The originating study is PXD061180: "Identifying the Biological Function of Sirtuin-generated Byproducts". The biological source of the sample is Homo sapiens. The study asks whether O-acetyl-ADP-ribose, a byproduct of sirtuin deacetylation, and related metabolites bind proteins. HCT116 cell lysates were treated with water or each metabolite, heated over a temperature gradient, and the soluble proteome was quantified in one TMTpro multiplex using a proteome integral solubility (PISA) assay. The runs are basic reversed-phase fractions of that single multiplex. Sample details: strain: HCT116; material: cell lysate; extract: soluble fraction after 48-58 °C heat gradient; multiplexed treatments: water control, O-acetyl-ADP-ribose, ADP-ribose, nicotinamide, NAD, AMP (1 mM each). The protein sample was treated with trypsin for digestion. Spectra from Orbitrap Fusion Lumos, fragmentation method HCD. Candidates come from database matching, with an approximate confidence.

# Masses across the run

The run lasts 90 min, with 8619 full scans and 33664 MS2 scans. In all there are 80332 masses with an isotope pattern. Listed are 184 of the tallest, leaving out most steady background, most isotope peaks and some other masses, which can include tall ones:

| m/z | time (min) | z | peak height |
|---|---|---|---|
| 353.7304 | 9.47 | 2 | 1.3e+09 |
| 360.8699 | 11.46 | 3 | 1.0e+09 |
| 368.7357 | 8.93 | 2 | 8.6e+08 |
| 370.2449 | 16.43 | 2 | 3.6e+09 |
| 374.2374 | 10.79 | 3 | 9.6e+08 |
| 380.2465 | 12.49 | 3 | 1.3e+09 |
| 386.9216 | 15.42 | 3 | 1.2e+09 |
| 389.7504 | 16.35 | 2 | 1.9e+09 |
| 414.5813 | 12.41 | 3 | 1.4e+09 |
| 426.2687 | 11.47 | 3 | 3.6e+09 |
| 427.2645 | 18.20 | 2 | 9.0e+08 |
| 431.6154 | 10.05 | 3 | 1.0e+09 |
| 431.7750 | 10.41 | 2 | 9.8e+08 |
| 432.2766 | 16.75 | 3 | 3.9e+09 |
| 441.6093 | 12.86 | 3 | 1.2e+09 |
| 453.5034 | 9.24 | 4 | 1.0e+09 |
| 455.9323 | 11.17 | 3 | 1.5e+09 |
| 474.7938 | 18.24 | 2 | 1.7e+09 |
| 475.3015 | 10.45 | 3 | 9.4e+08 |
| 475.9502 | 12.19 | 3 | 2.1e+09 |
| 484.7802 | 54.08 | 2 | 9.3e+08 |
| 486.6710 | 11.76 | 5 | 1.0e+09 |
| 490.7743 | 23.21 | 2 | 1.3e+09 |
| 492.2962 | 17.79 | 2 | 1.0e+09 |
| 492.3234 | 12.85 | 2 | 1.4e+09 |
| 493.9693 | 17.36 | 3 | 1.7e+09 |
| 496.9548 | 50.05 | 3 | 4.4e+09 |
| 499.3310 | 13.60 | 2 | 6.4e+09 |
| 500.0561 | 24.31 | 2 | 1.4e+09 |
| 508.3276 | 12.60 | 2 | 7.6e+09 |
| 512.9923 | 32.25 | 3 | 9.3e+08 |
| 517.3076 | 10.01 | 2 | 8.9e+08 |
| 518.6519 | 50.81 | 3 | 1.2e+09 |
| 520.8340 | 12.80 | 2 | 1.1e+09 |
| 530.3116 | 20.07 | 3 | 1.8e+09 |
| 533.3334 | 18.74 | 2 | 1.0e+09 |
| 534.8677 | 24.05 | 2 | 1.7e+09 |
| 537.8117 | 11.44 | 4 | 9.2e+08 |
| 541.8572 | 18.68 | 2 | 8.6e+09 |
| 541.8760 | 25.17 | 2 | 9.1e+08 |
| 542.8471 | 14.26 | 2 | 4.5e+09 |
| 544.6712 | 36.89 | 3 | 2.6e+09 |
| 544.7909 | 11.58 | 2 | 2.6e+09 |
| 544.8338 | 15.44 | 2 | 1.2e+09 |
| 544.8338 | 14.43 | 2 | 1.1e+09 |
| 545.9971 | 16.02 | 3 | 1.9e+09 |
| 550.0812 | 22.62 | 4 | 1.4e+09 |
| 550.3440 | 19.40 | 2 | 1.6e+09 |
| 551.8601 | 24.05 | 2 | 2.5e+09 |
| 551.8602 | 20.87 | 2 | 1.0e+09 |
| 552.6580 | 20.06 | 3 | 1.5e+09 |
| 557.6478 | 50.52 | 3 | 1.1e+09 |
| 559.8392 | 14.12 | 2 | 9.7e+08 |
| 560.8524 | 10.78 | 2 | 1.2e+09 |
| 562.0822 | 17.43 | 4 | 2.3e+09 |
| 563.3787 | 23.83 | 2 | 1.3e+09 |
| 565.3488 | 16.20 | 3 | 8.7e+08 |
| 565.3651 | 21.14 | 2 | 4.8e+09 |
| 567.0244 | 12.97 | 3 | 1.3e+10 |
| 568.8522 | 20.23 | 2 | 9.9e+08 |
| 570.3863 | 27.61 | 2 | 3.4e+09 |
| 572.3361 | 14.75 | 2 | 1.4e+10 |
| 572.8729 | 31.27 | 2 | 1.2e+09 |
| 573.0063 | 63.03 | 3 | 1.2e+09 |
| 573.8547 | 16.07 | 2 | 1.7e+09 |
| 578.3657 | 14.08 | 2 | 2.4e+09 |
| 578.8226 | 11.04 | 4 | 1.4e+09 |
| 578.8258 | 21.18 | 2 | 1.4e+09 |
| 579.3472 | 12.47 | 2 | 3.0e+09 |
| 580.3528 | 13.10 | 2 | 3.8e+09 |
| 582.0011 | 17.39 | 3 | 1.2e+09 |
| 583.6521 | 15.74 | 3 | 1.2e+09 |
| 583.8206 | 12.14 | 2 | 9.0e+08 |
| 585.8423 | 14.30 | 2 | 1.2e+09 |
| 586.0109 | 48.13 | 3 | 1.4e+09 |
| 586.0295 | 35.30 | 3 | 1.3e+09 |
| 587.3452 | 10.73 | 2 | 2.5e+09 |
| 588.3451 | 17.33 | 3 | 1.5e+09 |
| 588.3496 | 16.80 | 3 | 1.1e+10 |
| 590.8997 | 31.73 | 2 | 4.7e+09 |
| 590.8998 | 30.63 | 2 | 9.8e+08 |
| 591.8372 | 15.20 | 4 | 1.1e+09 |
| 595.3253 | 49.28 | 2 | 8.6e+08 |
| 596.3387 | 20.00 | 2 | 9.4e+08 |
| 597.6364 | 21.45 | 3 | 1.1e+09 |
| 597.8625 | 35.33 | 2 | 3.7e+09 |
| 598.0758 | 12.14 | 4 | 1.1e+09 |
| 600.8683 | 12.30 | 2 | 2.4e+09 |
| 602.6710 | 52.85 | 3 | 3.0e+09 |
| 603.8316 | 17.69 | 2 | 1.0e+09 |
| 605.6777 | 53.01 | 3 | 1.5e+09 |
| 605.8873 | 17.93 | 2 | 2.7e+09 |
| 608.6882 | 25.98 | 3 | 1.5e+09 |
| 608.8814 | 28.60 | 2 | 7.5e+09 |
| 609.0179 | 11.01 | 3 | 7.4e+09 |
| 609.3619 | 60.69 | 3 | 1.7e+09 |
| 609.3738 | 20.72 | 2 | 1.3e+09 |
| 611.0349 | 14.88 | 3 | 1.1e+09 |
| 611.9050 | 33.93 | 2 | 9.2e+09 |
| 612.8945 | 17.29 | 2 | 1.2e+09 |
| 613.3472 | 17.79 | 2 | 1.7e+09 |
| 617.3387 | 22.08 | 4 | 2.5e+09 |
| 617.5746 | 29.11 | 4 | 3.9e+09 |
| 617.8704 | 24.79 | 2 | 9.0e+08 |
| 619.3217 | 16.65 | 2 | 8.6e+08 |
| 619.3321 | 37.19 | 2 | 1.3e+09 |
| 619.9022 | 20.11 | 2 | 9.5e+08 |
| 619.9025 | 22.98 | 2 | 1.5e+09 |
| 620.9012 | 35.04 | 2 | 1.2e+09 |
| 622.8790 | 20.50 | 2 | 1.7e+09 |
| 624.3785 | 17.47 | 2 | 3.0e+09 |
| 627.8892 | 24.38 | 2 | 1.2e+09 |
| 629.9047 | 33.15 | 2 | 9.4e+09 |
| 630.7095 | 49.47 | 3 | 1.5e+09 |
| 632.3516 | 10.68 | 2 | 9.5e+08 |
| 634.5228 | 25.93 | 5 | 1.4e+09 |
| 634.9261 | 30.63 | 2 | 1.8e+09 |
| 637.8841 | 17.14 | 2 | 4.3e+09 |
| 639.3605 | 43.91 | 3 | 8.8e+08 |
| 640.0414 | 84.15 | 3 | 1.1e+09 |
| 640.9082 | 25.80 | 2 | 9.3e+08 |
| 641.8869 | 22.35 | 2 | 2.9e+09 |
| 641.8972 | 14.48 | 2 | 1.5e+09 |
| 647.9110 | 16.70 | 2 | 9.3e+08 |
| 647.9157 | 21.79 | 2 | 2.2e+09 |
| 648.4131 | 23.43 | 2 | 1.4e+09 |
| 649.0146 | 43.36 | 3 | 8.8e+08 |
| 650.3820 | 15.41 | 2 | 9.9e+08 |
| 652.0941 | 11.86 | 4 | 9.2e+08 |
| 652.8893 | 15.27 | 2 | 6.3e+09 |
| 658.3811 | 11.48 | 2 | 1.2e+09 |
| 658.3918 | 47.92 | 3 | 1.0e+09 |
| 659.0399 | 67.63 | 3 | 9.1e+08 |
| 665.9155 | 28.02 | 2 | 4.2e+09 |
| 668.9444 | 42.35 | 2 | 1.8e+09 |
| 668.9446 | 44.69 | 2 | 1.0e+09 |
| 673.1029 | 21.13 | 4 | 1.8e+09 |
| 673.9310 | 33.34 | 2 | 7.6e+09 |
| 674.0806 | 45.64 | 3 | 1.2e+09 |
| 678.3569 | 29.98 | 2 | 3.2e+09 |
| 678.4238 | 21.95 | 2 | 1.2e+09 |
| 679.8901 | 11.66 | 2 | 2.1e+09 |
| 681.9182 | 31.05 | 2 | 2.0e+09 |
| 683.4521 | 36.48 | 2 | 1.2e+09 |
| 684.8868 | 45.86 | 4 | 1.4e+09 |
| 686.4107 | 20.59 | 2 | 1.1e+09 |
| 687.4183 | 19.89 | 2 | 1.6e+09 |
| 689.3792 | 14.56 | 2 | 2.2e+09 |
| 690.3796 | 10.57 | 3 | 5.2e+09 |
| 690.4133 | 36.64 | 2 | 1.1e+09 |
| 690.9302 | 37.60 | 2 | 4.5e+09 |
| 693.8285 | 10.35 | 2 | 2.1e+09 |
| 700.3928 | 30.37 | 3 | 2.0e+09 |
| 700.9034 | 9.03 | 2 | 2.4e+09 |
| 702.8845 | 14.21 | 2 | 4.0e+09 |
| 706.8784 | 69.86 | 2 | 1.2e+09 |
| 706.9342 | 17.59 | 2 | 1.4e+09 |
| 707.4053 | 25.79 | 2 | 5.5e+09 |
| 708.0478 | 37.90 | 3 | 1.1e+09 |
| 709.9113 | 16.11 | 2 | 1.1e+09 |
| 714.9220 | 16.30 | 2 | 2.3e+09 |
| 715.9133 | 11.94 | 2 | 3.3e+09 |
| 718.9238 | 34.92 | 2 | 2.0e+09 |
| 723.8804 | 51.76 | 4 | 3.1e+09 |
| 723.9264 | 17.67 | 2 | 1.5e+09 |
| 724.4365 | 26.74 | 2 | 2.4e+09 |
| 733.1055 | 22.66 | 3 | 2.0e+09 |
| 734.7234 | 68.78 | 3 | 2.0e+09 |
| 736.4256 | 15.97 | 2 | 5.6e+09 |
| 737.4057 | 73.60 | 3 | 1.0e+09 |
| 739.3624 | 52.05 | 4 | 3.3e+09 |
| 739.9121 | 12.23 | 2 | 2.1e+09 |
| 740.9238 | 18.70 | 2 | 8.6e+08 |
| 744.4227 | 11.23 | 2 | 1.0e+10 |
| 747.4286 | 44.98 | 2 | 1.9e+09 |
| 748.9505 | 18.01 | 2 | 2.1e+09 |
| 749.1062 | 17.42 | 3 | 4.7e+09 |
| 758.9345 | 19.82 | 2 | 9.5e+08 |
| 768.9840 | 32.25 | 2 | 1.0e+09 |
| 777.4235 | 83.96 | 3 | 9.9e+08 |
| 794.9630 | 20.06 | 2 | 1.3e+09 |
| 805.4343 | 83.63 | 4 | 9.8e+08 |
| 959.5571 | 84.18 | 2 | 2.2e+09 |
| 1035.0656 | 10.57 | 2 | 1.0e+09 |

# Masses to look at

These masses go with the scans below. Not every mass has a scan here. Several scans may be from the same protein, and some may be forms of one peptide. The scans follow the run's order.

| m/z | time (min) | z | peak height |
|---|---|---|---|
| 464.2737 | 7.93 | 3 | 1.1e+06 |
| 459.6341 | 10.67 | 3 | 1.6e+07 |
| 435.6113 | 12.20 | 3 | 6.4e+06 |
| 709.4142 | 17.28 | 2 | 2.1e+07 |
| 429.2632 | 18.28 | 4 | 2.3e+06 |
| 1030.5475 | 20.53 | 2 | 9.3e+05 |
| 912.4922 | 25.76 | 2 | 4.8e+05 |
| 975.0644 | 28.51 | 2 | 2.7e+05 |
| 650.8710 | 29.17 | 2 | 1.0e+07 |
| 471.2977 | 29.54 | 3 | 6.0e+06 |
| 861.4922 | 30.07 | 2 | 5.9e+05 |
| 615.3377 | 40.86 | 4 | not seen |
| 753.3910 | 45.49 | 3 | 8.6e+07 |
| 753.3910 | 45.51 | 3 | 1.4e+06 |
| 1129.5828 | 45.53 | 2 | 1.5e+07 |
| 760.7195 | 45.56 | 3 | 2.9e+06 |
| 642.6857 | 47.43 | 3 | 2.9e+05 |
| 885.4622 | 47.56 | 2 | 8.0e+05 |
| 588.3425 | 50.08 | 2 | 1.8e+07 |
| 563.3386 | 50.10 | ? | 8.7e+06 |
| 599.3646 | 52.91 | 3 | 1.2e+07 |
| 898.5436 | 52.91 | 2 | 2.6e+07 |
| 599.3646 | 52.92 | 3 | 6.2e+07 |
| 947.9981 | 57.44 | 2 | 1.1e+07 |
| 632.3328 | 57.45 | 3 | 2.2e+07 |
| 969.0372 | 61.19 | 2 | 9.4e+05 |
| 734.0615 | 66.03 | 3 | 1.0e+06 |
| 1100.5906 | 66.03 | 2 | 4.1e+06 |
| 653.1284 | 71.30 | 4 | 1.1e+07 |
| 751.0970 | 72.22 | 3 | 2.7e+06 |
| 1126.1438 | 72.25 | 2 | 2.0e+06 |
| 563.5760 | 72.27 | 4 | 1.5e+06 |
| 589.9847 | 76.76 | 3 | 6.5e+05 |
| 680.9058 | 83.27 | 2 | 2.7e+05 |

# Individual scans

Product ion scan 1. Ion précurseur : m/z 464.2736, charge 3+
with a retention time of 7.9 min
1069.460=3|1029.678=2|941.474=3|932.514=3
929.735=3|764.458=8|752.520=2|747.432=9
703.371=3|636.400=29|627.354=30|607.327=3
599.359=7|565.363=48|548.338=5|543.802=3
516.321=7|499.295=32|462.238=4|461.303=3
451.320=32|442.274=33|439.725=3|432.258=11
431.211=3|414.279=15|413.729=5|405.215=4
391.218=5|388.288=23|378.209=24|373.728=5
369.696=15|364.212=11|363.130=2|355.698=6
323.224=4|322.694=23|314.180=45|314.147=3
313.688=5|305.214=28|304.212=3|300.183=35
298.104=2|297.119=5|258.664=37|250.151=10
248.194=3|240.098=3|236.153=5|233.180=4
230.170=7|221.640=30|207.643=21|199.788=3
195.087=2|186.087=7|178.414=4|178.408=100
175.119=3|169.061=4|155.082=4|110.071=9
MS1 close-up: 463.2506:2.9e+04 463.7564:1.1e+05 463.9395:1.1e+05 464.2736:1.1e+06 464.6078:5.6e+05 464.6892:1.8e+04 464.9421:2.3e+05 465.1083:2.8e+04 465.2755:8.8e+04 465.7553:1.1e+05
Peptide call: (tmtpro)-HGQQANK(tmtpro), probability 99%
Protein: Amyloid protein-binding protein 2 (APPBP2, Q92624)
Annotated peaks:
- 110.071: immonium H
- 186.087: GQ internal
- 221.640: b(1)^2
- 250.151: b(2)^2
- 305.214: intact tag
- 314.147: GQQ internal
- 314.180: b(3)^2
- 369.696: b(4)-17^2
- 378.209: b(4)^2
- 405.215: b(5)-17^2
- 413.729: b(5)^2
- 414.279: a(1)
- 442.274: b(1)
- 451.320: y(1)
- 462.238: b(6)-17^2
- 499.295: b(2)
- 548.338: y(2)-17
- 565.363: y(2)
- 599.359: a(3)
- 627.354: b(3)
- 636.400: y(3)
- 747.432: y(4)-17
- 764.458: y(4)
- 932.514: y(6)-17

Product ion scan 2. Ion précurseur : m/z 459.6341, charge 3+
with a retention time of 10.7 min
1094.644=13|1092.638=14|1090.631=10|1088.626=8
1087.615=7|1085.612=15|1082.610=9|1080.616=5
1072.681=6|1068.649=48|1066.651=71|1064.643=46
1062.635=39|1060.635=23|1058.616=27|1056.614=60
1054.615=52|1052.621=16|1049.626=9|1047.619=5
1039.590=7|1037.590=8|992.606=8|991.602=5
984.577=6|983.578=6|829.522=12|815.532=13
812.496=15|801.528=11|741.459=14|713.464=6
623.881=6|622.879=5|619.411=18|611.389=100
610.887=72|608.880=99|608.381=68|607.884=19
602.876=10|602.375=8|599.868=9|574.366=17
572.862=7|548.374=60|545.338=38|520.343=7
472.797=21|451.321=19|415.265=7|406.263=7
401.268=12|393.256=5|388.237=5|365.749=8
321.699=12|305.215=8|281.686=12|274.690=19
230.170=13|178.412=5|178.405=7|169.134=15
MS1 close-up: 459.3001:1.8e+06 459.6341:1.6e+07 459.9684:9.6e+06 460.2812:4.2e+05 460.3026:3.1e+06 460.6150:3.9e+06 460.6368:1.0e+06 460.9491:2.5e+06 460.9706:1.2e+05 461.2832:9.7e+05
Peptide call: (tmtpro)-TRPVAPK(tmtpro), probability 99%
Protein: Pre-B-cell leukemia transcription factor 2 (PBX2, P40425)
Annotated peaks:
- 274.690: y(2)^2
- 281.686: b(2)^2
- 305.215: intact tag
- 321.699: b(3)-17^2
- 406.263: b(1)
- 415.265: b(5)^2
- 451.321: y(1)
- 545.338: b(2)-17
- 548.374: y(2)
- 619.411: y(3)
- 741.459: b(4)-17
- 801.528: a(5)
- 812.496: b(5)-17
- 815.532: y(5)
- 829.522: b(5)

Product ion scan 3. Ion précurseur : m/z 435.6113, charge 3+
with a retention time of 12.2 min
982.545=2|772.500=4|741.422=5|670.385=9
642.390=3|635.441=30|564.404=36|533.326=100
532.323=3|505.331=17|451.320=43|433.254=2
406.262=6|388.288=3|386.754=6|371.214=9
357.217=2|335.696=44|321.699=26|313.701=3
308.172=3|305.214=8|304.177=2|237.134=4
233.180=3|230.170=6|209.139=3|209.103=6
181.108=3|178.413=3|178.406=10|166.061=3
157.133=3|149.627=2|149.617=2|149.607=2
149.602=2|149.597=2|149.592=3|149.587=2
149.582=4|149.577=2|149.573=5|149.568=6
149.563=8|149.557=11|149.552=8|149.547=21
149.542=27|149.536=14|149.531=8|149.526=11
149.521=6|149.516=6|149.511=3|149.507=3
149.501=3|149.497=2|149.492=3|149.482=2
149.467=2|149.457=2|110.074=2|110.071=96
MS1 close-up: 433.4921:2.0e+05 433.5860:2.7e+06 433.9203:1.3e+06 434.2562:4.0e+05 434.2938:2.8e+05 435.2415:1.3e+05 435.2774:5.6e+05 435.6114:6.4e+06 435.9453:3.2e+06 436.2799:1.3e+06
Peptide call: not identified

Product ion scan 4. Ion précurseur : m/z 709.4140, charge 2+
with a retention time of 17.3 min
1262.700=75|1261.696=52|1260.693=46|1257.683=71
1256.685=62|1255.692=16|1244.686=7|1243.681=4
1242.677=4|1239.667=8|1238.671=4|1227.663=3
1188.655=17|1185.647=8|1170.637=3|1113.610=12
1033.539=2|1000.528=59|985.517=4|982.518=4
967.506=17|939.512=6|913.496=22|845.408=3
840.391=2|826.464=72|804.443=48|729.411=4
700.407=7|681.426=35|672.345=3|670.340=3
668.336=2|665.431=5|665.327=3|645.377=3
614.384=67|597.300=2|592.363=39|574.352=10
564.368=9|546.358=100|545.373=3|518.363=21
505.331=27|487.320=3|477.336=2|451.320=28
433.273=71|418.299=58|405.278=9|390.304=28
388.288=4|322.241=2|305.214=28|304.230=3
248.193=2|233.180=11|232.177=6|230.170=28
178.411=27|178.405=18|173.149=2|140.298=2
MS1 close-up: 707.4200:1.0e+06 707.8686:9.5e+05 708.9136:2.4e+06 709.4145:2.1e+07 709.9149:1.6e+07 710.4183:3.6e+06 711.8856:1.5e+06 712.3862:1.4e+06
Peptide call: (tmtpro)-ISSPDYK(tmtpro), probability 99%
Protein: 6-phosphofructo-2-kinase/fructose-2,6-bisphosphatase 3 (PFKFB3, Q16875)
Annotated peaks:
- 305.214: intact tag
- 390.304: a(1)
- 418.299: b(1)
- 451.320: y(1)
- 477.336: a(2)
- 487.320: b(2)-18
- 505.331: b(2)
- 564.368: a(3)
- 574.352: b(3)-18
- 592.363: b(3)
- 614.384: y(2)
- 700.407: precursor-18^2
- 729.411: y(3)
- 804.443: b(5)
- 826.464: y(4)
- 913.496: y(5)
- 939.512: a(6)
- 967.506: b(6)
- 982.518: y(6)-18
- 1000.528: y(6)

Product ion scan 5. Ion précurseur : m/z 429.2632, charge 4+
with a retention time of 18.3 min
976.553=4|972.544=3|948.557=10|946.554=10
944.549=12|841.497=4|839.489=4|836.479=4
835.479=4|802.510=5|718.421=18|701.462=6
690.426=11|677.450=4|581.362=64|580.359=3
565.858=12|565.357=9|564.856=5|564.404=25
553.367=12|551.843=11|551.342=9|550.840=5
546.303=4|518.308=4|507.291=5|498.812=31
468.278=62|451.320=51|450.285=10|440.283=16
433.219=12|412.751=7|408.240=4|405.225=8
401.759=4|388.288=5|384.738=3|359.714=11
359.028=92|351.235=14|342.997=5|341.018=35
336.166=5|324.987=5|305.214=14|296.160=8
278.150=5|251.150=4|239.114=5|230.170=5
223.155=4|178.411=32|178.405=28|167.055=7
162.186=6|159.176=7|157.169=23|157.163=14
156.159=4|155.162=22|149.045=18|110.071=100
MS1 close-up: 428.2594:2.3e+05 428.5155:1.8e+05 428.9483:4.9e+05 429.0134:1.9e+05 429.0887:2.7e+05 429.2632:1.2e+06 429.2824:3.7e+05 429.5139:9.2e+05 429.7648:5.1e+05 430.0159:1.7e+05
Peptide call: (tmtpro)-YLHPPTHLK(tmtpro), probability 99%
Protein: Muscleblind-like protein 2 (MBNL2, Q5VZF2)
Annotated peaks:
- 110.071: immonium H
- 223.155: LH-28 internal
- 239.114: TH internal
- 251.150: LH internal
- 278.150: PPT-18 internal
- 296.160: PPT internal
- 305.214: intact tag
- 336.166: PTH internal
- 351.235: y(3)^2
- 359.714: b(3)^2
- 401.759: y(4)^2
- 408.240: b(4)^2
- 433.219: HPPT internal
- 440.283: a(1)
- 450.285: y(5)^2
- 451.320: y(1)
- 468.278: b(1)
- 498.812: y(6)^2
- 507.291: b(6)^2
- 546.303: PPTHL internal
- 553.367: a(2)
- 564.404: y(2)
- 581.362: b(2)
- 690.426: a(3)
- 701.462: y(3)
- 718.421: b(3)
- 802.510: y(4)

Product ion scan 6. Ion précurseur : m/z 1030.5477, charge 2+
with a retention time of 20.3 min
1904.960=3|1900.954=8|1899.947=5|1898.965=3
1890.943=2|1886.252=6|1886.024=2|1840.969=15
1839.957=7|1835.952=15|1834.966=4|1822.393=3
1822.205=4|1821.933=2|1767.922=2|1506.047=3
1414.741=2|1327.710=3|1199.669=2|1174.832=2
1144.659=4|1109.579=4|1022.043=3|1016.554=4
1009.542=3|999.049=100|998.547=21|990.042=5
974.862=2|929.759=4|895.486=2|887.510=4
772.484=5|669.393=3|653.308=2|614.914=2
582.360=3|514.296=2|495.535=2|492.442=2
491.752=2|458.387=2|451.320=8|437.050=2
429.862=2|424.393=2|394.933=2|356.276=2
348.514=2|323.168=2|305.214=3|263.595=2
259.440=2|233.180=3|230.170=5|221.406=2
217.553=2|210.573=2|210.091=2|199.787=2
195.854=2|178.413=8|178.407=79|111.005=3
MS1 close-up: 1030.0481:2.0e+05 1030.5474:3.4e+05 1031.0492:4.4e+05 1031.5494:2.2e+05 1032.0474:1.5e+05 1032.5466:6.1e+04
Peptide call: none found

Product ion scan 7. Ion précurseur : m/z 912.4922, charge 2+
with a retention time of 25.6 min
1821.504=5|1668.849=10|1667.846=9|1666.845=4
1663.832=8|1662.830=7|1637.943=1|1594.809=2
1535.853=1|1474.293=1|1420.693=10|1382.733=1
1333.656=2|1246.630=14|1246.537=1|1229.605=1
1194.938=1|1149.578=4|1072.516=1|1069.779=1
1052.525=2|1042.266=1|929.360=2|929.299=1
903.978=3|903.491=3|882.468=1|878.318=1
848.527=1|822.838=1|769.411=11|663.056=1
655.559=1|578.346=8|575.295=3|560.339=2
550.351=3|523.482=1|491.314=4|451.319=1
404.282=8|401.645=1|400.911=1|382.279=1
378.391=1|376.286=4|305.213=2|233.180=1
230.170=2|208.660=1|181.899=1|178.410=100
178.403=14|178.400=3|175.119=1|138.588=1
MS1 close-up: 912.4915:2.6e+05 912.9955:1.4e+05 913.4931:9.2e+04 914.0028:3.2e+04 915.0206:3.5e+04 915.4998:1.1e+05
Peptide call: (tmtpro)-VSSPPPADLC(cam)HALR, probability 99%
Protein: Elongation factor 1-beta (EEF1B2, P24534)
Annotated peaks:
- 175.119: y(1)
- 305.213: intact tag
- 376.286: a(1)
- 404.282: b(1)
- 491.314: b(2)
- 550.351: a(3)
- 560.339: b(3)-18
- 575.295: y(10)^2
- 578.346: b(3)
- 769.411: y(6)
- 903.491: precursor-18^2
- 903.978: precursor-17^2
- 1052.525: y(9)
- 1149.578: y(10)
- 1229.605: y(11)-17
- 1246.630: y(11)
- 1333.656: y(12)
- 1420.693: y(13)

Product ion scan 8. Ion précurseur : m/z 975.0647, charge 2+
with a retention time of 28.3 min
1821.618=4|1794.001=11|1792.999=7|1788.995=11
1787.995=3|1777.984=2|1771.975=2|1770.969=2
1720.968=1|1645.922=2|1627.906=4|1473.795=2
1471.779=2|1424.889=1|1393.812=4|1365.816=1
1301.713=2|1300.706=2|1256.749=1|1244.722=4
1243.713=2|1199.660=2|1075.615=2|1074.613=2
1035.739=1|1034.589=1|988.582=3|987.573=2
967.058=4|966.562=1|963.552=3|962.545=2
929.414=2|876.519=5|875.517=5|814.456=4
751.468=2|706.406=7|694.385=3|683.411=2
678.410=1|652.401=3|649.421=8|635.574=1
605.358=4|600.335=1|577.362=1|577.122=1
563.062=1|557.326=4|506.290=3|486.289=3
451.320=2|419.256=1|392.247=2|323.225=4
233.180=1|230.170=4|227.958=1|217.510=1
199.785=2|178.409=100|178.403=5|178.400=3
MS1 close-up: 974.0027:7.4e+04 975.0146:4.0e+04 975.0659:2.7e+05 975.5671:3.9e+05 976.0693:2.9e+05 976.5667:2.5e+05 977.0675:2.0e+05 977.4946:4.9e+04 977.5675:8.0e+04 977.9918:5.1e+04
Peptide call: (tmtpro)-NSVTPLASPEPTK(tmtpro), probability 90%
Protein: 6-phosphofructo-2-kinase/fructose-2,6-bisphosphatase 3 (PFKFB3, Q16875)
Annotated peaks:
- 419.256: b(1)
- 451.320: y(1)
- 506.290: b(2)
- 577.362: a(3)
- 605.358: b(3)
- 649.421: y(3)
- 678.410: a(4)
- 706.406: b(4)
- 875.517: y(5)
- 876.519: y(5) 13C
- 962.545: y(6)
- 963.552: y(6) 13C
- 987.573: b(7)
- 1074.613: b(8)
- 1075.615: b(8) 13C
- 1243.713: y(9)
- 1300.706: b(10)
- 1301.713: b(10) 13C

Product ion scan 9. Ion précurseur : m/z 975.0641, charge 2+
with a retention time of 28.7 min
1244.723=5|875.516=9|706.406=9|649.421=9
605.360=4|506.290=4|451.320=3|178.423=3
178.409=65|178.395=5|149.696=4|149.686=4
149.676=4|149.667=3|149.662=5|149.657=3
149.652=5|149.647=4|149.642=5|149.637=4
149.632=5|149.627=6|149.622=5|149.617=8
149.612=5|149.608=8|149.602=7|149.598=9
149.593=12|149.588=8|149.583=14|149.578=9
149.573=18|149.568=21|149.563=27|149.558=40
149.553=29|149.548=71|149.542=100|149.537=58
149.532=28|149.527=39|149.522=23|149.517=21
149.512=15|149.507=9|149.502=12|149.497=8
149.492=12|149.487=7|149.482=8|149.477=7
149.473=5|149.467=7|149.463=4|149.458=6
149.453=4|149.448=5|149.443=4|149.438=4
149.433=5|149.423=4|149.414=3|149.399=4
The same precursor as scan 8 and at about the same time. The peaks in common include that scan's b(2), b(3), b(4), y(1), y(3) and y(5).
Peptide call: (tmtpro)-NSVTPLASPEPTK(tmtpro), probability 90%
Protein: 6-phosphofructo-2-kinase/fructose-2,6-bisphosphatase 3 (PFKFB3, Q16875)
Annotated peaks:
- 451.320: y(1)
- 506.290: b(2)
- 605.360: b(3)
- 649.421: y(3)
- 706.406: b(4)
- 875.516: y(5)

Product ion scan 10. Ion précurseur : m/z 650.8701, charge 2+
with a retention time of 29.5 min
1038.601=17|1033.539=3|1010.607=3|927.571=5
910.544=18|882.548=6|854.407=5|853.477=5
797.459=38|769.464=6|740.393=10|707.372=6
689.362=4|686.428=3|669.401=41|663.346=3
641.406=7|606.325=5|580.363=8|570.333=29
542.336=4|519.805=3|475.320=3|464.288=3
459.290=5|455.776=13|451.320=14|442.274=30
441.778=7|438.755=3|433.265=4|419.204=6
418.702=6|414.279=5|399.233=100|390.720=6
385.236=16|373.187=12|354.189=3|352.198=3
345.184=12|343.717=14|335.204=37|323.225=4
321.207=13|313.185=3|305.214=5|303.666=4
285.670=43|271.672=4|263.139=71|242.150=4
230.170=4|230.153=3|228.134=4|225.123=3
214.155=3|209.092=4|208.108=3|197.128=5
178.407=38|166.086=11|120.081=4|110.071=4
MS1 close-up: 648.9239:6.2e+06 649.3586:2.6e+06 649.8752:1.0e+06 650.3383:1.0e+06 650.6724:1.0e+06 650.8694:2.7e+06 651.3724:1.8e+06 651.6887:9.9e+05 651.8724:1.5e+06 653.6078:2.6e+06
Peptide call: (tmtpro)-HQVQIQPF, probability 99%
Protein: Interleukin-17 receptor A (IL17RA, Q96F46)
Annotated peaks:
- 110.071: immonium H
- 120.081: immonium F
- 166.086: y(1)
- 214.155: QI-28 internal
- 228.134: QV internal
- 242.150: QI internal
- 263.139: y(2)
- 305.214: intact tag
- 373.187: y(3)-18
- 390.720: b(4)-17^2
- 399.233: b(4)^2
- 414.279: a(1)
- 442.274: b(1)
- 455.776: b(5)^2
- 519.805: b(6)^2
- 542.336: a(2)
- 570.333: b(2)
- 641.406: a(3)
- 669.401: b(3)
- 769.464: a(4)
- 797.459: b(4)
- 882.548: a(5)
- 910.544: b(5)
- 1010.607: a(6)
- 1038.601: b(6)

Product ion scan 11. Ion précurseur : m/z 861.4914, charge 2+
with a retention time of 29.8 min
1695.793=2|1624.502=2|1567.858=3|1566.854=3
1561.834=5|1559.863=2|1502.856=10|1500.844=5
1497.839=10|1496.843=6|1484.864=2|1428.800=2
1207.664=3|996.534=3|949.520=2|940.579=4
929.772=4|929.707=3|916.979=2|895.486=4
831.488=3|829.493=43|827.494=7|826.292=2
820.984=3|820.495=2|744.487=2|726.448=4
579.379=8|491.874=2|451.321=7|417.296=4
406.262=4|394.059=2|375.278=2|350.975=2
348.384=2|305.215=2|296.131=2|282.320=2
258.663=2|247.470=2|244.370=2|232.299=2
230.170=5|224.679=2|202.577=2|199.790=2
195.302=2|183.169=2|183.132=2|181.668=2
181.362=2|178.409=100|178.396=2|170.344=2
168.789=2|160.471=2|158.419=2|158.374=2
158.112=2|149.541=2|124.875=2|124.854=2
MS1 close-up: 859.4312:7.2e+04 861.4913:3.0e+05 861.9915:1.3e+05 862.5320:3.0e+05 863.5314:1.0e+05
Peptide call: (tmtpro)-TQM(ox)TLTFQK(tmtpro), probability 90%
Protein: Dimethyladenosine transferase 1, mitochondrial (TFB1M, Q8WVM0)
Annotated peaks:
- 305.215: intact tag
- 406.262: b(1)
- 451.321: y(1)
- 579.379: y(2)
- 726.448: y(3)
- 827.494: y(4)
- 829.493: precursor-64^2
- 831.488: b(5)-64
- 895.486: b(5)
- 940.579: y(5)
- 996.534: b(6)
- 1207.664: b(8)-64

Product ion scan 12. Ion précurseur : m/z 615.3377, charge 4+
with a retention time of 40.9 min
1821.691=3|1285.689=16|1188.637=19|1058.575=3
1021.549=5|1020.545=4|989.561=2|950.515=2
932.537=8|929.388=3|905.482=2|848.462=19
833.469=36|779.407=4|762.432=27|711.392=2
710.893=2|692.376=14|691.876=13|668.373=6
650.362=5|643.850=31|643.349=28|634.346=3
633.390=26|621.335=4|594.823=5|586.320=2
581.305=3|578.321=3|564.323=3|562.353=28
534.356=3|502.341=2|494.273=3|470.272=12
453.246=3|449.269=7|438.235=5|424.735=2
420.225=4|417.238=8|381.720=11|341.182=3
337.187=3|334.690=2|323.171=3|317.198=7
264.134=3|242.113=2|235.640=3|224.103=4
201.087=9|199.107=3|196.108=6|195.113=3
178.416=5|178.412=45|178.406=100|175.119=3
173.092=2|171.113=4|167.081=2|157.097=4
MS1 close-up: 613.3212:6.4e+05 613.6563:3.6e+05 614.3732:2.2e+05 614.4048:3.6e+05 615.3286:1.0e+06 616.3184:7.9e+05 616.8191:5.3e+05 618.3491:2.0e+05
Peptide call: (tmtpro)-GSLAEAVGSPPPAATPT(-h2o)PTPPTR, probability 85%
Protein: Epsin-1 (EPN1, Q9Y6I3)
Annotated peaks:
- 157.097: VG internal
- 171.113: AV internal
- 173.092: AT internal
- 175.119: y(1)
- 195.113: PP internal
- 199.107: TP internal
- 201.087: AE internal
- 224.103: GSP-18 internal
- 235.640: y(4)^2
- 242.113: GSP internal
- 334.690: y(6)^2
- 337.187: PPAA internal
- 341.182: VGSP internal
- 424.735: y(8)^2
- 438.235: PPAAT internal
- 449.269: b(2)
- 453.246: y(4)-17
- 470.272: y(4)
- 534.356: a(3)
- 562.353: b(3)
- 594.823: y(12)^2
- 633.390: b(4)
- 634.346: y(13)-18^2
- 643.349: y(13)^2
- 643.850: y(13)^2 13C
- 650.362: y(6)-18
- 668.373: y(6)
- 691.876: y(14)^2
- 692.376: y(14)^2 13C
- 762.432: b(5)
- 833.469: b(6)
- 848.462: y(8)
- 932.537: b(7)
- 989.561: b(8)
- 1020.545: y(10)
- 1021.549: y(10) 13C
- 1058.575: b(9)-18
- 1188.637: y(12)
- 1285.689: y(13)

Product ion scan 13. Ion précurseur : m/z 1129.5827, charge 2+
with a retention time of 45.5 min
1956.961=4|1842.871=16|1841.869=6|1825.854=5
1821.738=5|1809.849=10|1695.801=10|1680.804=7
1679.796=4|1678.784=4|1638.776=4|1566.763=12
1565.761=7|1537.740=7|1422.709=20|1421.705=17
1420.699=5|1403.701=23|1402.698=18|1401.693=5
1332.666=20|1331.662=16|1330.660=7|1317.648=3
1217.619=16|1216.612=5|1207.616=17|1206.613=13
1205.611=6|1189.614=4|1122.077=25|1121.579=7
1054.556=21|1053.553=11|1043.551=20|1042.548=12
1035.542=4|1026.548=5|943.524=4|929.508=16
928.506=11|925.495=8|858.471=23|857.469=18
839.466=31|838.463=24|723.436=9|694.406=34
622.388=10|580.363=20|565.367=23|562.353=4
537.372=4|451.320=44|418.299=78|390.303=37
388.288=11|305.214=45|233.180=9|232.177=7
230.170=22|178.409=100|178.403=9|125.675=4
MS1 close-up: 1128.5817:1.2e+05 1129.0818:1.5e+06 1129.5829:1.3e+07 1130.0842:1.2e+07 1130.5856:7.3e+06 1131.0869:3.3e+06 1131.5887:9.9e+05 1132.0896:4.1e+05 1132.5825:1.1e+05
Peptide call: (tmtpro)-IFGTDSQYNAYNEK(tmtpro), probability 99%
Protein: Methylsterol monooxygenase 1 (MSMO1, Q15800)
Annotated peaks:
- 305.214: intact tag
- 390.303: a(1)
- 418.299: b(1)
- 451.320: y(1)
- 537.372: a(2)
- 562.353: y(2)-18
- 565.367: b(2)
- 580.363: y(2)
- 622.388: b(3)
- 694.406: y(3)
- 723.436: b(4)
- 838.463: b(5)
- 839.466: y(4)-18
- 857.469: y(4)
- 925.495: b(6)
- 928.506: y(5)
- 1035.542: b(7)-18
- 1042.548: y(6)
- 1053.553: b(7)
- 1205.611: y(7)
- 1216.612: b(8)
- 1330.660: b(9)
- 1401.693: b(10)
- 1402.698: y(9)-18
- 1403.701: y(9)-18 13C
- 1420.699: y(9)

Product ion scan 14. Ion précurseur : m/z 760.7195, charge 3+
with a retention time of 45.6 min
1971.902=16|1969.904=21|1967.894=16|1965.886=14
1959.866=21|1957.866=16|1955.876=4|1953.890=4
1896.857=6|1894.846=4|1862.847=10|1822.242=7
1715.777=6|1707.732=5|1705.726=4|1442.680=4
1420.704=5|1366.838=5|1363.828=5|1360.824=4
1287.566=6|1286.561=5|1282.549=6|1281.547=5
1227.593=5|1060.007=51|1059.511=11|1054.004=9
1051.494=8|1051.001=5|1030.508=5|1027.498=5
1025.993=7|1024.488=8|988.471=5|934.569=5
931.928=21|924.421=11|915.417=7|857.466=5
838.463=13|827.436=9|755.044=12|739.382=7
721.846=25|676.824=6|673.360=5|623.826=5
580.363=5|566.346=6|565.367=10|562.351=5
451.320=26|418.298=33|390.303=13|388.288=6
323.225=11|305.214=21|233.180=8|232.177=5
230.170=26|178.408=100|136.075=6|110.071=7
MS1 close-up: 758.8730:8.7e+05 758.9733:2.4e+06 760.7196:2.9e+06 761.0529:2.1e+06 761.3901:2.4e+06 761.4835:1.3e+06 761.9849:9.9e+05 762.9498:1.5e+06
Peptide call: unknown

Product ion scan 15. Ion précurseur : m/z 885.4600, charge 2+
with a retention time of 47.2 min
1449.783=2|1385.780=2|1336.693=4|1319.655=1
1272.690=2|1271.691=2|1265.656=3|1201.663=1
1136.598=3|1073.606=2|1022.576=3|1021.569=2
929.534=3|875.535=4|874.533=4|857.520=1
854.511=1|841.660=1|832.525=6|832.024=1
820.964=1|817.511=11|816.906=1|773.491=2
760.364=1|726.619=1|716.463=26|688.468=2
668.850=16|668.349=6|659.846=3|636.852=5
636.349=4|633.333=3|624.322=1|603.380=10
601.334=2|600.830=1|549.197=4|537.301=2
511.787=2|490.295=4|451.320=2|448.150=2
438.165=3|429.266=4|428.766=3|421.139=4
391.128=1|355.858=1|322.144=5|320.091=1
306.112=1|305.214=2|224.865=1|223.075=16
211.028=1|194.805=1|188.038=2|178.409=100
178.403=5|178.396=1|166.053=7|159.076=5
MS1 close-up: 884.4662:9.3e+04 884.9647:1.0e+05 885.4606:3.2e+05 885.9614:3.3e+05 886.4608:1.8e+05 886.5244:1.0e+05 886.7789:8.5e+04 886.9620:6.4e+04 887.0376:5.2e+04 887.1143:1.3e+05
Peptide call: no confident match

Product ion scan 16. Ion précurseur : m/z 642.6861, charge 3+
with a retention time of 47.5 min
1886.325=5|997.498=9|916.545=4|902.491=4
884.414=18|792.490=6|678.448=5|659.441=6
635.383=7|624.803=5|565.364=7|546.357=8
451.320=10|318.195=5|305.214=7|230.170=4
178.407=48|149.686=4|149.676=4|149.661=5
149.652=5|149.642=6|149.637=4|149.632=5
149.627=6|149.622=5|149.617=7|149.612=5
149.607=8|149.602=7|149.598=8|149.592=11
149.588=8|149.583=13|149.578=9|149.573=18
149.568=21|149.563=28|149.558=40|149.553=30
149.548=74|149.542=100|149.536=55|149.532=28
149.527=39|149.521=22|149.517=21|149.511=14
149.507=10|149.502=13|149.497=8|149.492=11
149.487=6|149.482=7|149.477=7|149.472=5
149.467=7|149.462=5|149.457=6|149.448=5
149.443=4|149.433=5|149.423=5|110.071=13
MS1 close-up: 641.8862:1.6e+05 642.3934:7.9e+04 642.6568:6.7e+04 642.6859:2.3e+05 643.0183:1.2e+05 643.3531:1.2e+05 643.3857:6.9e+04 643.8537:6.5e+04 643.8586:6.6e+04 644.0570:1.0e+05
Peptide call: (tmtpro)-MFADDLHNLNK(tmtpro), probability 90%
Protein: Large ribosomal subunit protein mL51 (MRPL51, Q4U2R6)
Annotated peaks:
- 110.071: immonium H
- 305.214: intact tag
- 451.320: y(1)
- 565.364: y(2)
- 624.803: b(8)^2
- 678.448: y(3)
- 792.490: y(4)
- 884.414: b(5)
- 997.498: b(6)

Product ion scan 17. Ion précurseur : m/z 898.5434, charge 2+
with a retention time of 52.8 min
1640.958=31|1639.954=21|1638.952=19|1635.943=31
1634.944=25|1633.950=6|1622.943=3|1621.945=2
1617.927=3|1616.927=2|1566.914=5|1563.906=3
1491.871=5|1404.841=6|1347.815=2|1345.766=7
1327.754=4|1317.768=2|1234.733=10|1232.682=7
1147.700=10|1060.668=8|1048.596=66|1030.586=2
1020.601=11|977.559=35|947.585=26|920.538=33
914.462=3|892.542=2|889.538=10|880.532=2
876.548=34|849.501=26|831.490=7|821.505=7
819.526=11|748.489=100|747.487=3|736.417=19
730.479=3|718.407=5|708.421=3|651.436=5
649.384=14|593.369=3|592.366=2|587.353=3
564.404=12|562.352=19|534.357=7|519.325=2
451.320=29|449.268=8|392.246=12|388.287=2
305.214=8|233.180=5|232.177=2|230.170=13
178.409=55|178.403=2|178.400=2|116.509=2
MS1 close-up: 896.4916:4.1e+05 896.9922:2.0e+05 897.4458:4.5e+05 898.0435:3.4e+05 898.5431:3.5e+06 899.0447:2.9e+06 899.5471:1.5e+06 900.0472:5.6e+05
Peptide call: (tmtpro)-SGLSSLAGAPSLK(tmtpro), probability 99%
Protein: Centrosomal protein 43 (CEP43, O95684)
Annotated peaks:
- 305.214: intact tag
- 392.246: b(1)
- 449.268: b(2)
- 451.320: y(1)
- 534.357: a(3)
- 562.352: b(3)
- 564.404: y(2)
- 649.384: b(4)
- 651.436: y(3)
- 708.421: a(5)
- 718.407: b(5)-18
- 730.479: y(4)-18
- 736.417: b(5)
- 748.489: y(4)
- 819.526: y(5)
- 821.505: a(6)
- 831.490: b(6)-18
- 849.501: b(6)
- 876.548: y(6)
- 889.538: precursor-18^2
- 892.542: a(7)
- 920.538: b(7)
- 947.585: y(7)
- 977.559: b(8)
- 1020.601: a(9)
- 1030.586: b(9)-18
- 1048.596: b(9)
- 1060.668: y(8)
- 1147.700: y(9)
- 1232.682: b(11)
- 1234.733: y(10)
- 1317.768: a(12)
- 1327.754: b(12)-18
- 1345.766: b(12)
- 1347.815: y(11)
- 1404.841: y(12)

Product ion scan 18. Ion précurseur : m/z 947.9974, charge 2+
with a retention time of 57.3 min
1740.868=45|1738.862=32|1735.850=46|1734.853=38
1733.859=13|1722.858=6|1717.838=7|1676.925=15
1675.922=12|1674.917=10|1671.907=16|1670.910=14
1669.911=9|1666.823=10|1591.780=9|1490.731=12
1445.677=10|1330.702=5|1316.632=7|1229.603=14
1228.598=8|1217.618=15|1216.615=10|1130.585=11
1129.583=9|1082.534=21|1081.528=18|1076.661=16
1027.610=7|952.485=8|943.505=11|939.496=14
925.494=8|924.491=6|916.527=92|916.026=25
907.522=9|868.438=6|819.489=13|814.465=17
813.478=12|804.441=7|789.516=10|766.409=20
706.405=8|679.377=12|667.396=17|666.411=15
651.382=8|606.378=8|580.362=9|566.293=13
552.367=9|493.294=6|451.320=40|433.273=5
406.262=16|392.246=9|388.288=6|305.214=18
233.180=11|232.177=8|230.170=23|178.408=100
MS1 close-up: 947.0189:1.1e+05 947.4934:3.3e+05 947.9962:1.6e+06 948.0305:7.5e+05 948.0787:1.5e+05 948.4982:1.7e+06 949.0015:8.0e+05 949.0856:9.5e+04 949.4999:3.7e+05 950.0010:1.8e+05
Peptide call: (tmtpro)-TC(cam)LSWEFSEK(tmtpro), probability 99%
Protein: DNA excision repair protein ERCC-6-like (ERCC6L, Q2NKX8)
Annotated peaks:
- 305.214: intact tag
- 406.262: b(1)
- 451.320: y(1)
- 566.293: b(2)
- 580.362: y(2)
- 651.382: a(3)
- 667.396: y(3)
- 679.377: b(3)
- 766.409: b(4)
- 814.465: y(4)
- 924.491: a(5)
- 925.494: y(5)-18
- 943.505: y(5)
- 952.485: b(5)
- 1081.528: b(6)
- 1082.534: b(6) 13C
- 1129.583: y(6)
- 1130.585: y(6) 13C
- 1216.615: y(7)
- 1217.618: y(7) 13C
- 1228.598: b(7)

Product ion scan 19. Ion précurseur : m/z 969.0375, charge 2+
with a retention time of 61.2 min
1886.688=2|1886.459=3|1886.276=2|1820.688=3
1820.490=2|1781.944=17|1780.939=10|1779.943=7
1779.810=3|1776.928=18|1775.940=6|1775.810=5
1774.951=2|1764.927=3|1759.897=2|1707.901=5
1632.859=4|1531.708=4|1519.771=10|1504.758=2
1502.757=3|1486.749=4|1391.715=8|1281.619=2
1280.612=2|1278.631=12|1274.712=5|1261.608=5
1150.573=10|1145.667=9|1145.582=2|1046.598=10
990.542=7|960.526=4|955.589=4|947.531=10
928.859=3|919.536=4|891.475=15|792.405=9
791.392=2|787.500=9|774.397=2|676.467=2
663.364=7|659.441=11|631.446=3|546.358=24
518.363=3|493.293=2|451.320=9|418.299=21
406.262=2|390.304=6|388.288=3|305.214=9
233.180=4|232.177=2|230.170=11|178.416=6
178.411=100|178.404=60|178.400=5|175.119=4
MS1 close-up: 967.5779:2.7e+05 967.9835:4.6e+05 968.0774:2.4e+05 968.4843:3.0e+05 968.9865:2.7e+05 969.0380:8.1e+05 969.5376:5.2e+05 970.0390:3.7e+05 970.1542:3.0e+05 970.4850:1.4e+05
Peptide call: (tmtpro)-LQIQC(cam)VVED(-h2o)DK(tmtpro), probability 45%; (tmtpro)-LQIQC(cam)VVEDD(-h2o)K(tmtpro), probability 45%
Same sequence; the site is what is uncertain.
Protein: Elongation factor 1-beta (EEF1B2, P24534) (or a close relative)
Annotated peaks for the first candidate:
- 305.214: intact tag
- 390.304: a(1)
- 418.299: b(1)
- 451.320: y(1)
- 518.363: a(2)
- 546.358: b(2)
- 631.446: a(3)
- 659.441: b(3)
- 663.364: y(3)
- 774.397: y(4)-18
- 787.500: b(4)
- 792.405: y(4)
- 891.475: y(5)
- 919.536: a(5)
- 947.531: b(5)
- 960.526: precursor-17^2
- 990.542: y(6)
- 1046.598: b(6)
- 1145.667: b(7)
- 1150.573: y(7)
- 1261.608: y(8)-17
- 1274.712: b(8)
- 1278.631: y(8)
- 1391.715: y(9)
- 1486.749: b(10)
- 1502.757: y(10)-17
- 1519.771: y(10)

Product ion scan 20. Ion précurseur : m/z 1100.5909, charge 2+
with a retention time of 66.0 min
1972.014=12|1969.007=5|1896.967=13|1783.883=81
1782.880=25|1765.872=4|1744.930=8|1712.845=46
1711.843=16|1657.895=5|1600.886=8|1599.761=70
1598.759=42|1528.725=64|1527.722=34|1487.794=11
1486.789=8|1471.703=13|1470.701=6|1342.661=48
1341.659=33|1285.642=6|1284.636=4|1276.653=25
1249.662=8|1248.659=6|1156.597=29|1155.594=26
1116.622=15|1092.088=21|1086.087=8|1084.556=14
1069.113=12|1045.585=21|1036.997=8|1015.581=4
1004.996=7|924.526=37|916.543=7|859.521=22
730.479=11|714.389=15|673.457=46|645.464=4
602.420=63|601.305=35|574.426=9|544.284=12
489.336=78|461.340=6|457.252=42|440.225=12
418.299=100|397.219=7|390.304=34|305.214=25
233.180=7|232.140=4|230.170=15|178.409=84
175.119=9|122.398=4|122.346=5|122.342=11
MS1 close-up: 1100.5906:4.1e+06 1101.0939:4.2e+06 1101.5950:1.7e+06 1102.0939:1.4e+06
Peptide call: (tmtpro)-LALAGEGEAC(cam)PLLGSPGAGR, probability 99%
Protein: Interleukin-17 receptor A (IL17RA, Q96F46)
Annotated peaks:
- 175.119: y(1)
- 232.140: y(2)
- 305.214: intact tag
- 390.304: a(1)
- 418.299: b(1)
- 440.225: y(5)-17
- 457.252: y(5)
- 461.340: a(2)
- 489.336: b(2)
- 544.284: y(6)
- 574.426: a(3)
- 601.305: y(7)
- 602.420: b(3)
- 645.464: a(4)
- 673.457: b(4)
- 714.389: y(8)
- 730.479: b(5)
- 859.521: b(6)
- 916.543: b(7)
- 924.526: y(10)
- 1045.585: b(8)
- 1084.556: y(11)
- 1116.622: b(9)
- 1155.594: y(12)
- 1156.597: y(12) 13C
- 1248.659: a(10)
- 1249.662: a(10) 13C
- 1276.653: b(10)
- 1284.636: y(13)
- 1285.642: y(13) 13C
- 1341.659: y(14)
- 1342.661: y(14) 13C
- 1470.701: y(15)
- 1486.789: b(12)
- 1487.794: b(12) 13C
- 1527.722: y(16)
- 1598.759: y(17)
- 1599.761: y(17) 13C
- 1711.843: y(18)
- 1782.880: y(19)

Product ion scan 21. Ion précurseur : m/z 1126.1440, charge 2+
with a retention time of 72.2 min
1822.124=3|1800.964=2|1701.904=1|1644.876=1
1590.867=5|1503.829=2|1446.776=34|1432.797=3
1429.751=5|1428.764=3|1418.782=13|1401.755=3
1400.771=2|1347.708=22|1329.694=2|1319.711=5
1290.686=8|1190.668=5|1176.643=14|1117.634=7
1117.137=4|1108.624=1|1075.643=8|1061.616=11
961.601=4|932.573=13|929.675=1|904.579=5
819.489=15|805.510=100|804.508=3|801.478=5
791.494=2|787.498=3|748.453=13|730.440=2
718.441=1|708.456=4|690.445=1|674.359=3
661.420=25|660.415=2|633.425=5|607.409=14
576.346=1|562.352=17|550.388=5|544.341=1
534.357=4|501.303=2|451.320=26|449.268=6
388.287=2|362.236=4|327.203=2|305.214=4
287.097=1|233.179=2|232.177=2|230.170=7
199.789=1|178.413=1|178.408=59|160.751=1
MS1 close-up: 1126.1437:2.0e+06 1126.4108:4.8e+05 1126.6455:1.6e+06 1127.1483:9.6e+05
Peptide call: (tmtpro)-GSLVSALEDNGVPTGVK(tmtpro), probability 99%
Protein: Pleckstrin-2 (PLEK2, Q9NYT0)
Annotated peaks:
- 287.097: DNG internal
- 305.214: intact tag
- 362.236: b(1)
- 449.268: b(2)
- 451.320: y(1)
- 534.357: a(3)
- 544.341: b(3)-18
- 550.388: y(2)
- 562.352: b(3)
- 607.409: y(3)
- 633.425: a(4)
- 661.420: b(4)
- 690.445: y(4)-18
- 708.456: y(4)
- 730.440: b(5)-18
- 748.453: b(5)
- 787.498: y(5)-18
- 791.494: a(6)
- 801.478: b(6)-18
- 805.510: y(5)
- 819.489: b(6)
- 904.579: y(6)
- 932.573: b(7)
- 961.601: y(7)
- 1061.616: b(8)
- 1075.643: y(8)
- 1117.137: precursor-18^2
- 1117.634: precursor-17^2
- 1176.643: b(9)
- 1190.668: y(9)
- 1290.686: b(10)
- 1319.711: y(10)
- 1329.694: b(11)-18
- 1347.708: b(11)
- 1418.782: a(12)
- 1428.764: b(12)-18
- 1429.751: b(12)-17
- 1432.797: y(11)
- 1446.776: b(12)
- 1503.829: y(12)
- 1590.867: y(13)
- 1644.876: b(14)
- 1701.904: b(15)
- 1800.964: b(16)

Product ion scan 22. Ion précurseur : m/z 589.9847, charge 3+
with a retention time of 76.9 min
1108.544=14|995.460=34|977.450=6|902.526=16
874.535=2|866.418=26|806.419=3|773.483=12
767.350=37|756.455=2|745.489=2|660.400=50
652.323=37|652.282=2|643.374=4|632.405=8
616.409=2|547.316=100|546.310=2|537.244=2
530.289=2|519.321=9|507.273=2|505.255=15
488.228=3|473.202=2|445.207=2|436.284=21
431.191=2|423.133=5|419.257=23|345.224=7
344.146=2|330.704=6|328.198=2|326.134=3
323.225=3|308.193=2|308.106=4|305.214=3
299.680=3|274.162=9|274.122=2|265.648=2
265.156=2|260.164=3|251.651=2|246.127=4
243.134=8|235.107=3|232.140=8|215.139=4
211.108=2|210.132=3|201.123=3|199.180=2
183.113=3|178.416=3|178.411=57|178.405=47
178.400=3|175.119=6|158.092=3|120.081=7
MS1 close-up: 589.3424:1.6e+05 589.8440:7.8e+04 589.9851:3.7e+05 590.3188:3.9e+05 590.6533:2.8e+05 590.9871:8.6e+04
Peptide call: (tmtpro)-NQLLEVDFC(cam)IGR, probability 99%
Protein: COP9 signalosome complex subunit 7b (COPS7B, Q9H9Q2)
Annotated peaks:
- 120.081: immonium F
- 158.092: y(1)-17
- 175.119: y(1)
- 215.139: LE-28 internal
- 232.140: y(2)
- 243.134: LE internal
- 246.127: C(cam)I-28 internal
- 274.122: C(cam)I internal
- 305.214: intact tag
- 308.106: FC(cam) internal
- 326.134: EVD-18 internal
- 328.198: y(3)-17
- 344.146: EVD internal
- 345.224: y(3)
- 419.257: b(1)
- 423.133: DFC(cam) internal
- 488.228: y(4)-17
- 505.255: y(4)
- 519.321: a(2)
- 530.289: b(2)-17
- 547.316: b(2)
- 632.405: a(3)
- 643.374: b(3)-17
- 652.323: y(5)
- 660.400: b(3)
- 745.489: a(4)
- 756.455: b(4)-17
- 767.350: y(6)
- 773.483: b(4)
- 866.418: y(7)
- 874.535: a(5)
- 902.526: b(5)
- 977.450: y(8)-18
- 995.460: y(8)
- 1108.544: y(9)

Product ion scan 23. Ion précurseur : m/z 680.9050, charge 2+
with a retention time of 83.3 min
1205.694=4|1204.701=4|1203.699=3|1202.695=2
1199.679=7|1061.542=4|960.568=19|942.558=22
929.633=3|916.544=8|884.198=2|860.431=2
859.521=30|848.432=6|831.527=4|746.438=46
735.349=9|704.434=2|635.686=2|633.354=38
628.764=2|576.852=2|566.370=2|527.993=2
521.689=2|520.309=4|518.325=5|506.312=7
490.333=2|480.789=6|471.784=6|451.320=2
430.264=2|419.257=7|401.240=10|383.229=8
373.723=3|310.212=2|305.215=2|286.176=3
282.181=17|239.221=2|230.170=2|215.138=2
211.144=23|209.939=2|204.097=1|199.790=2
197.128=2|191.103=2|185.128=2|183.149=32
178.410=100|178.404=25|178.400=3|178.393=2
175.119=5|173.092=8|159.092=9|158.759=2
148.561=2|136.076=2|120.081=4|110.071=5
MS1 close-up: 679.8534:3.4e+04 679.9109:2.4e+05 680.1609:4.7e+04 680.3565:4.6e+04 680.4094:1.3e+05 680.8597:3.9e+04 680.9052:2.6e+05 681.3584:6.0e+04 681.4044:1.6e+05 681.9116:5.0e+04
Peptide call: (tmtpro)-NVDLLTPLAT, probability 99%
Protein: Vacuolar protein sorting-associated protein 33A (VPS33A, Q96AX1)
Annotated peaks:
- 173.092: y(2)-18
- 191.103: y(2)
- 282.181: PLA internal
- 286.176: y(3)-18
- 305.215: intact tag
- 383.229: y(4)-18
- 401.240: y(4)
- 419.257: b(1)
- 490.333: a(2)
- 518.325: b(2)
- 633.354: b(3)
- 746.438: b(4)
- 831.527: a(5)
- 859.521: b(5)
- 942.558: y(9)
- 960.568: b(6)

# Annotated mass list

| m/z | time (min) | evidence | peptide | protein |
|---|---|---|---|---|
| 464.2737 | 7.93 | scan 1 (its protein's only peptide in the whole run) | (tmtpro)-HGQQANK(tmtpro) | APPBP2 (rests on one peptide) |
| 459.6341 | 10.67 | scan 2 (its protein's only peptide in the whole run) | (tmtpro)-TRPVAPK(tmtpro) | PBX2 (rests on one peptide) |
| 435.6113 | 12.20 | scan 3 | no label | - |
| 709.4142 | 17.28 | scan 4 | (tmtpro)-ISSPDYK(tmtpro) | PFKFB3 |
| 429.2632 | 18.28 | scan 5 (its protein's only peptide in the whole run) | (tmtpro)-YLHPPTHLK(tmtpro) | MBNL2 (rests on one peptide) |
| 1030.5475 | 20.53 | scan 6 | no label | - |
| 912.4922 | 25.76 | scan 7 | (tmtpro)-VSSPPPADLC(cam)HALR | EEF1B2 |
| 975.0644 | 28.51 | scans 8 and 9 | (tmtpro)-NSVTPLASPEPTK(tmtpro) | PFKFB3 |
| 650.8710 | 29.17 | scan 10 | (tmtpro)-HQVQIQPF | IL17RA |
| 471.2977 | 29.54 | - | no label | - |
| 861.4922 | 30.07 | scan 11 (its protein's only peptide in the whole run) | (tmtpro)-TQM(ox)TLTFQK(tmtpro) | TFB1M (rests on one peptide) |
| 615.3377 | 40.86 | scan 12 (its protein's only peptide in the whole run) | (tmtpro)-GSLAEAVGSPPPAATPT(-h2o)PTPPTR | EPN1 (rests on one peptide) |
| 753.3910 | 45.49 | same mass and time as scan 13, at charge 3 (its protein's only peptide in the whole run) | (tmtpro)-IFGTDSQYNAYNEK(tmtpro) | MSMO1 (rests on one peptide) |
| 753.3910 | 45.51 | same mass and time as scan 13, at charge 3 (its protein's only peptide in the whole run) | (tmtpro)-IFGTDSQYNAYNEK(tmtpro) | MSMO1 (rests on one peptide) |
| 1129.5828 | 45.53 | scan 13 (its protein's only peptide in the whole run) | (tmtpro)-IFGTDSQYNAYNEK(tmtpro) | MSMO1 (rests on one peptide) |
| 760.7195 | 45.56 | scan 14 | no label | - |
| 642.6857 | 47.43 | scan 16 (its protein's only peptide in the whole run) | (tmtpro)-MFADDLHNLNK(tmtpro) | MRPL51 (rests on one peptide) |
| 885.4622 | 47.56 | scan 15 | no label | - |
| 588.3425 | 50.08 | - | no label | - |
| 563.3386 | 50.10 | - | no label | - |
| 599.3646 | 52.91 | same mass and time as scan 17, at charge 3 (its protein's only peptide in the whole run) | (tmtpro)-SGLSSLAGAPSLK(tmtpro) | CEP43 (rests on one peptide) |
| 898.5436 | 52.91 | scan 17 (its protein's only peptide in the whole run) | (tmtpro)-SGLSSLAGAPSLK(tmtpro) | CEP43 (rests on one peptide) |
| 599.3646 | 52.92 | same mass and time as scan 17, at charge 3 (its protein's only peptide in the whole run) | (tmtpro)-SGLSSLAGAPSLK(tmtpro) | CEP43 (rests on one peptide) |
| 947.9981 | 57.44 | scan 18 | (tmtpro)-TC(cam)LSWEFSEK(tmtpro) | ERCC6L |
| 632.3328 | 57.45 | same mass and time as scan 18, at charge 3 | (tmtpro)-TC(cam)LSWEFSEK(tmtpro) | ERCC6L |
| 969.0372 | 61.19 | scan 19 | (tmtpro)-LQIQC(cam)VVED(-h2o)DK(tmtpro) (site uncertain) | EEF1B2 (or a close relative) |
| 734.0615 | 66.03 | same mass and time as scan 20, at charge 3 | (tmtpro)-LALAGEGEAC(cam)PLLGSPGAGR | IL17RA |
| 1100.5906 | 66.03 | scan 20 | (tmtpro)-LALAGEGEAC(cam)PLLGSPGAGR | IL17RA |
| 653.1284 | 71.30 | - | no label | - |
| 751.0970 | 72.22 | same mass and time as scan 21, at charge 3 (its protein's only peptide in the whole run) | (tmtpro)-GSLVSALEDNGVPTGVK(tmtpro) | PLEK2 (rests on one peptide) |
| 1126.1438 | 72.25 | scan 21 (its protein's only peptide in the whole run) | (tmtpro)-GSLVSALEDNGVPTGVK(tmtpro) | PLEK2 (rests on one peptide) |
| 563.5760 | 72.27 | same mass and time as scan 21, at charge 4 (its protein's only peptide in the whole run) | (tmtpro)-GSLVSALEDNGVPTGVK(tmtpro) | PLEK2 (rests on one peptide) |
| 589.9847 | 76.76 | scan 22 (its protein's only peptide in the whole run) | (tmtpro)-NQLLEVDFC(cam)IGR | COPS7B (rests on one peptide) |
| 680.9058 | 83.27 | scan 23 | (tmtpro)-NVDLLTPLAT | VPS33A |

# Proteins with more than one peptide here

- Scans 4, 8 and 9: 2 peptides of 6-phosphofructo-2-kinase/fructose-2,6-bisphosphatase 3 (PFKFB3, Q16875). These scans cover residues 170-176 and 460-472 of its 520 residues.
- Scans 7 and 19: 2 peptides of Elongation factor 1-beta (EEF1B2, P24534). These scans cover residues 41-54 and 187-197 of its 225 residues. 1 of the peptides could also come from a close relative.
- Scans 10 and 20: 2 peptides of Interleukin-17 receptor A (IL17RA, Q96F46). These scans cover residues 279-286 and 694-713 of its 866 residues.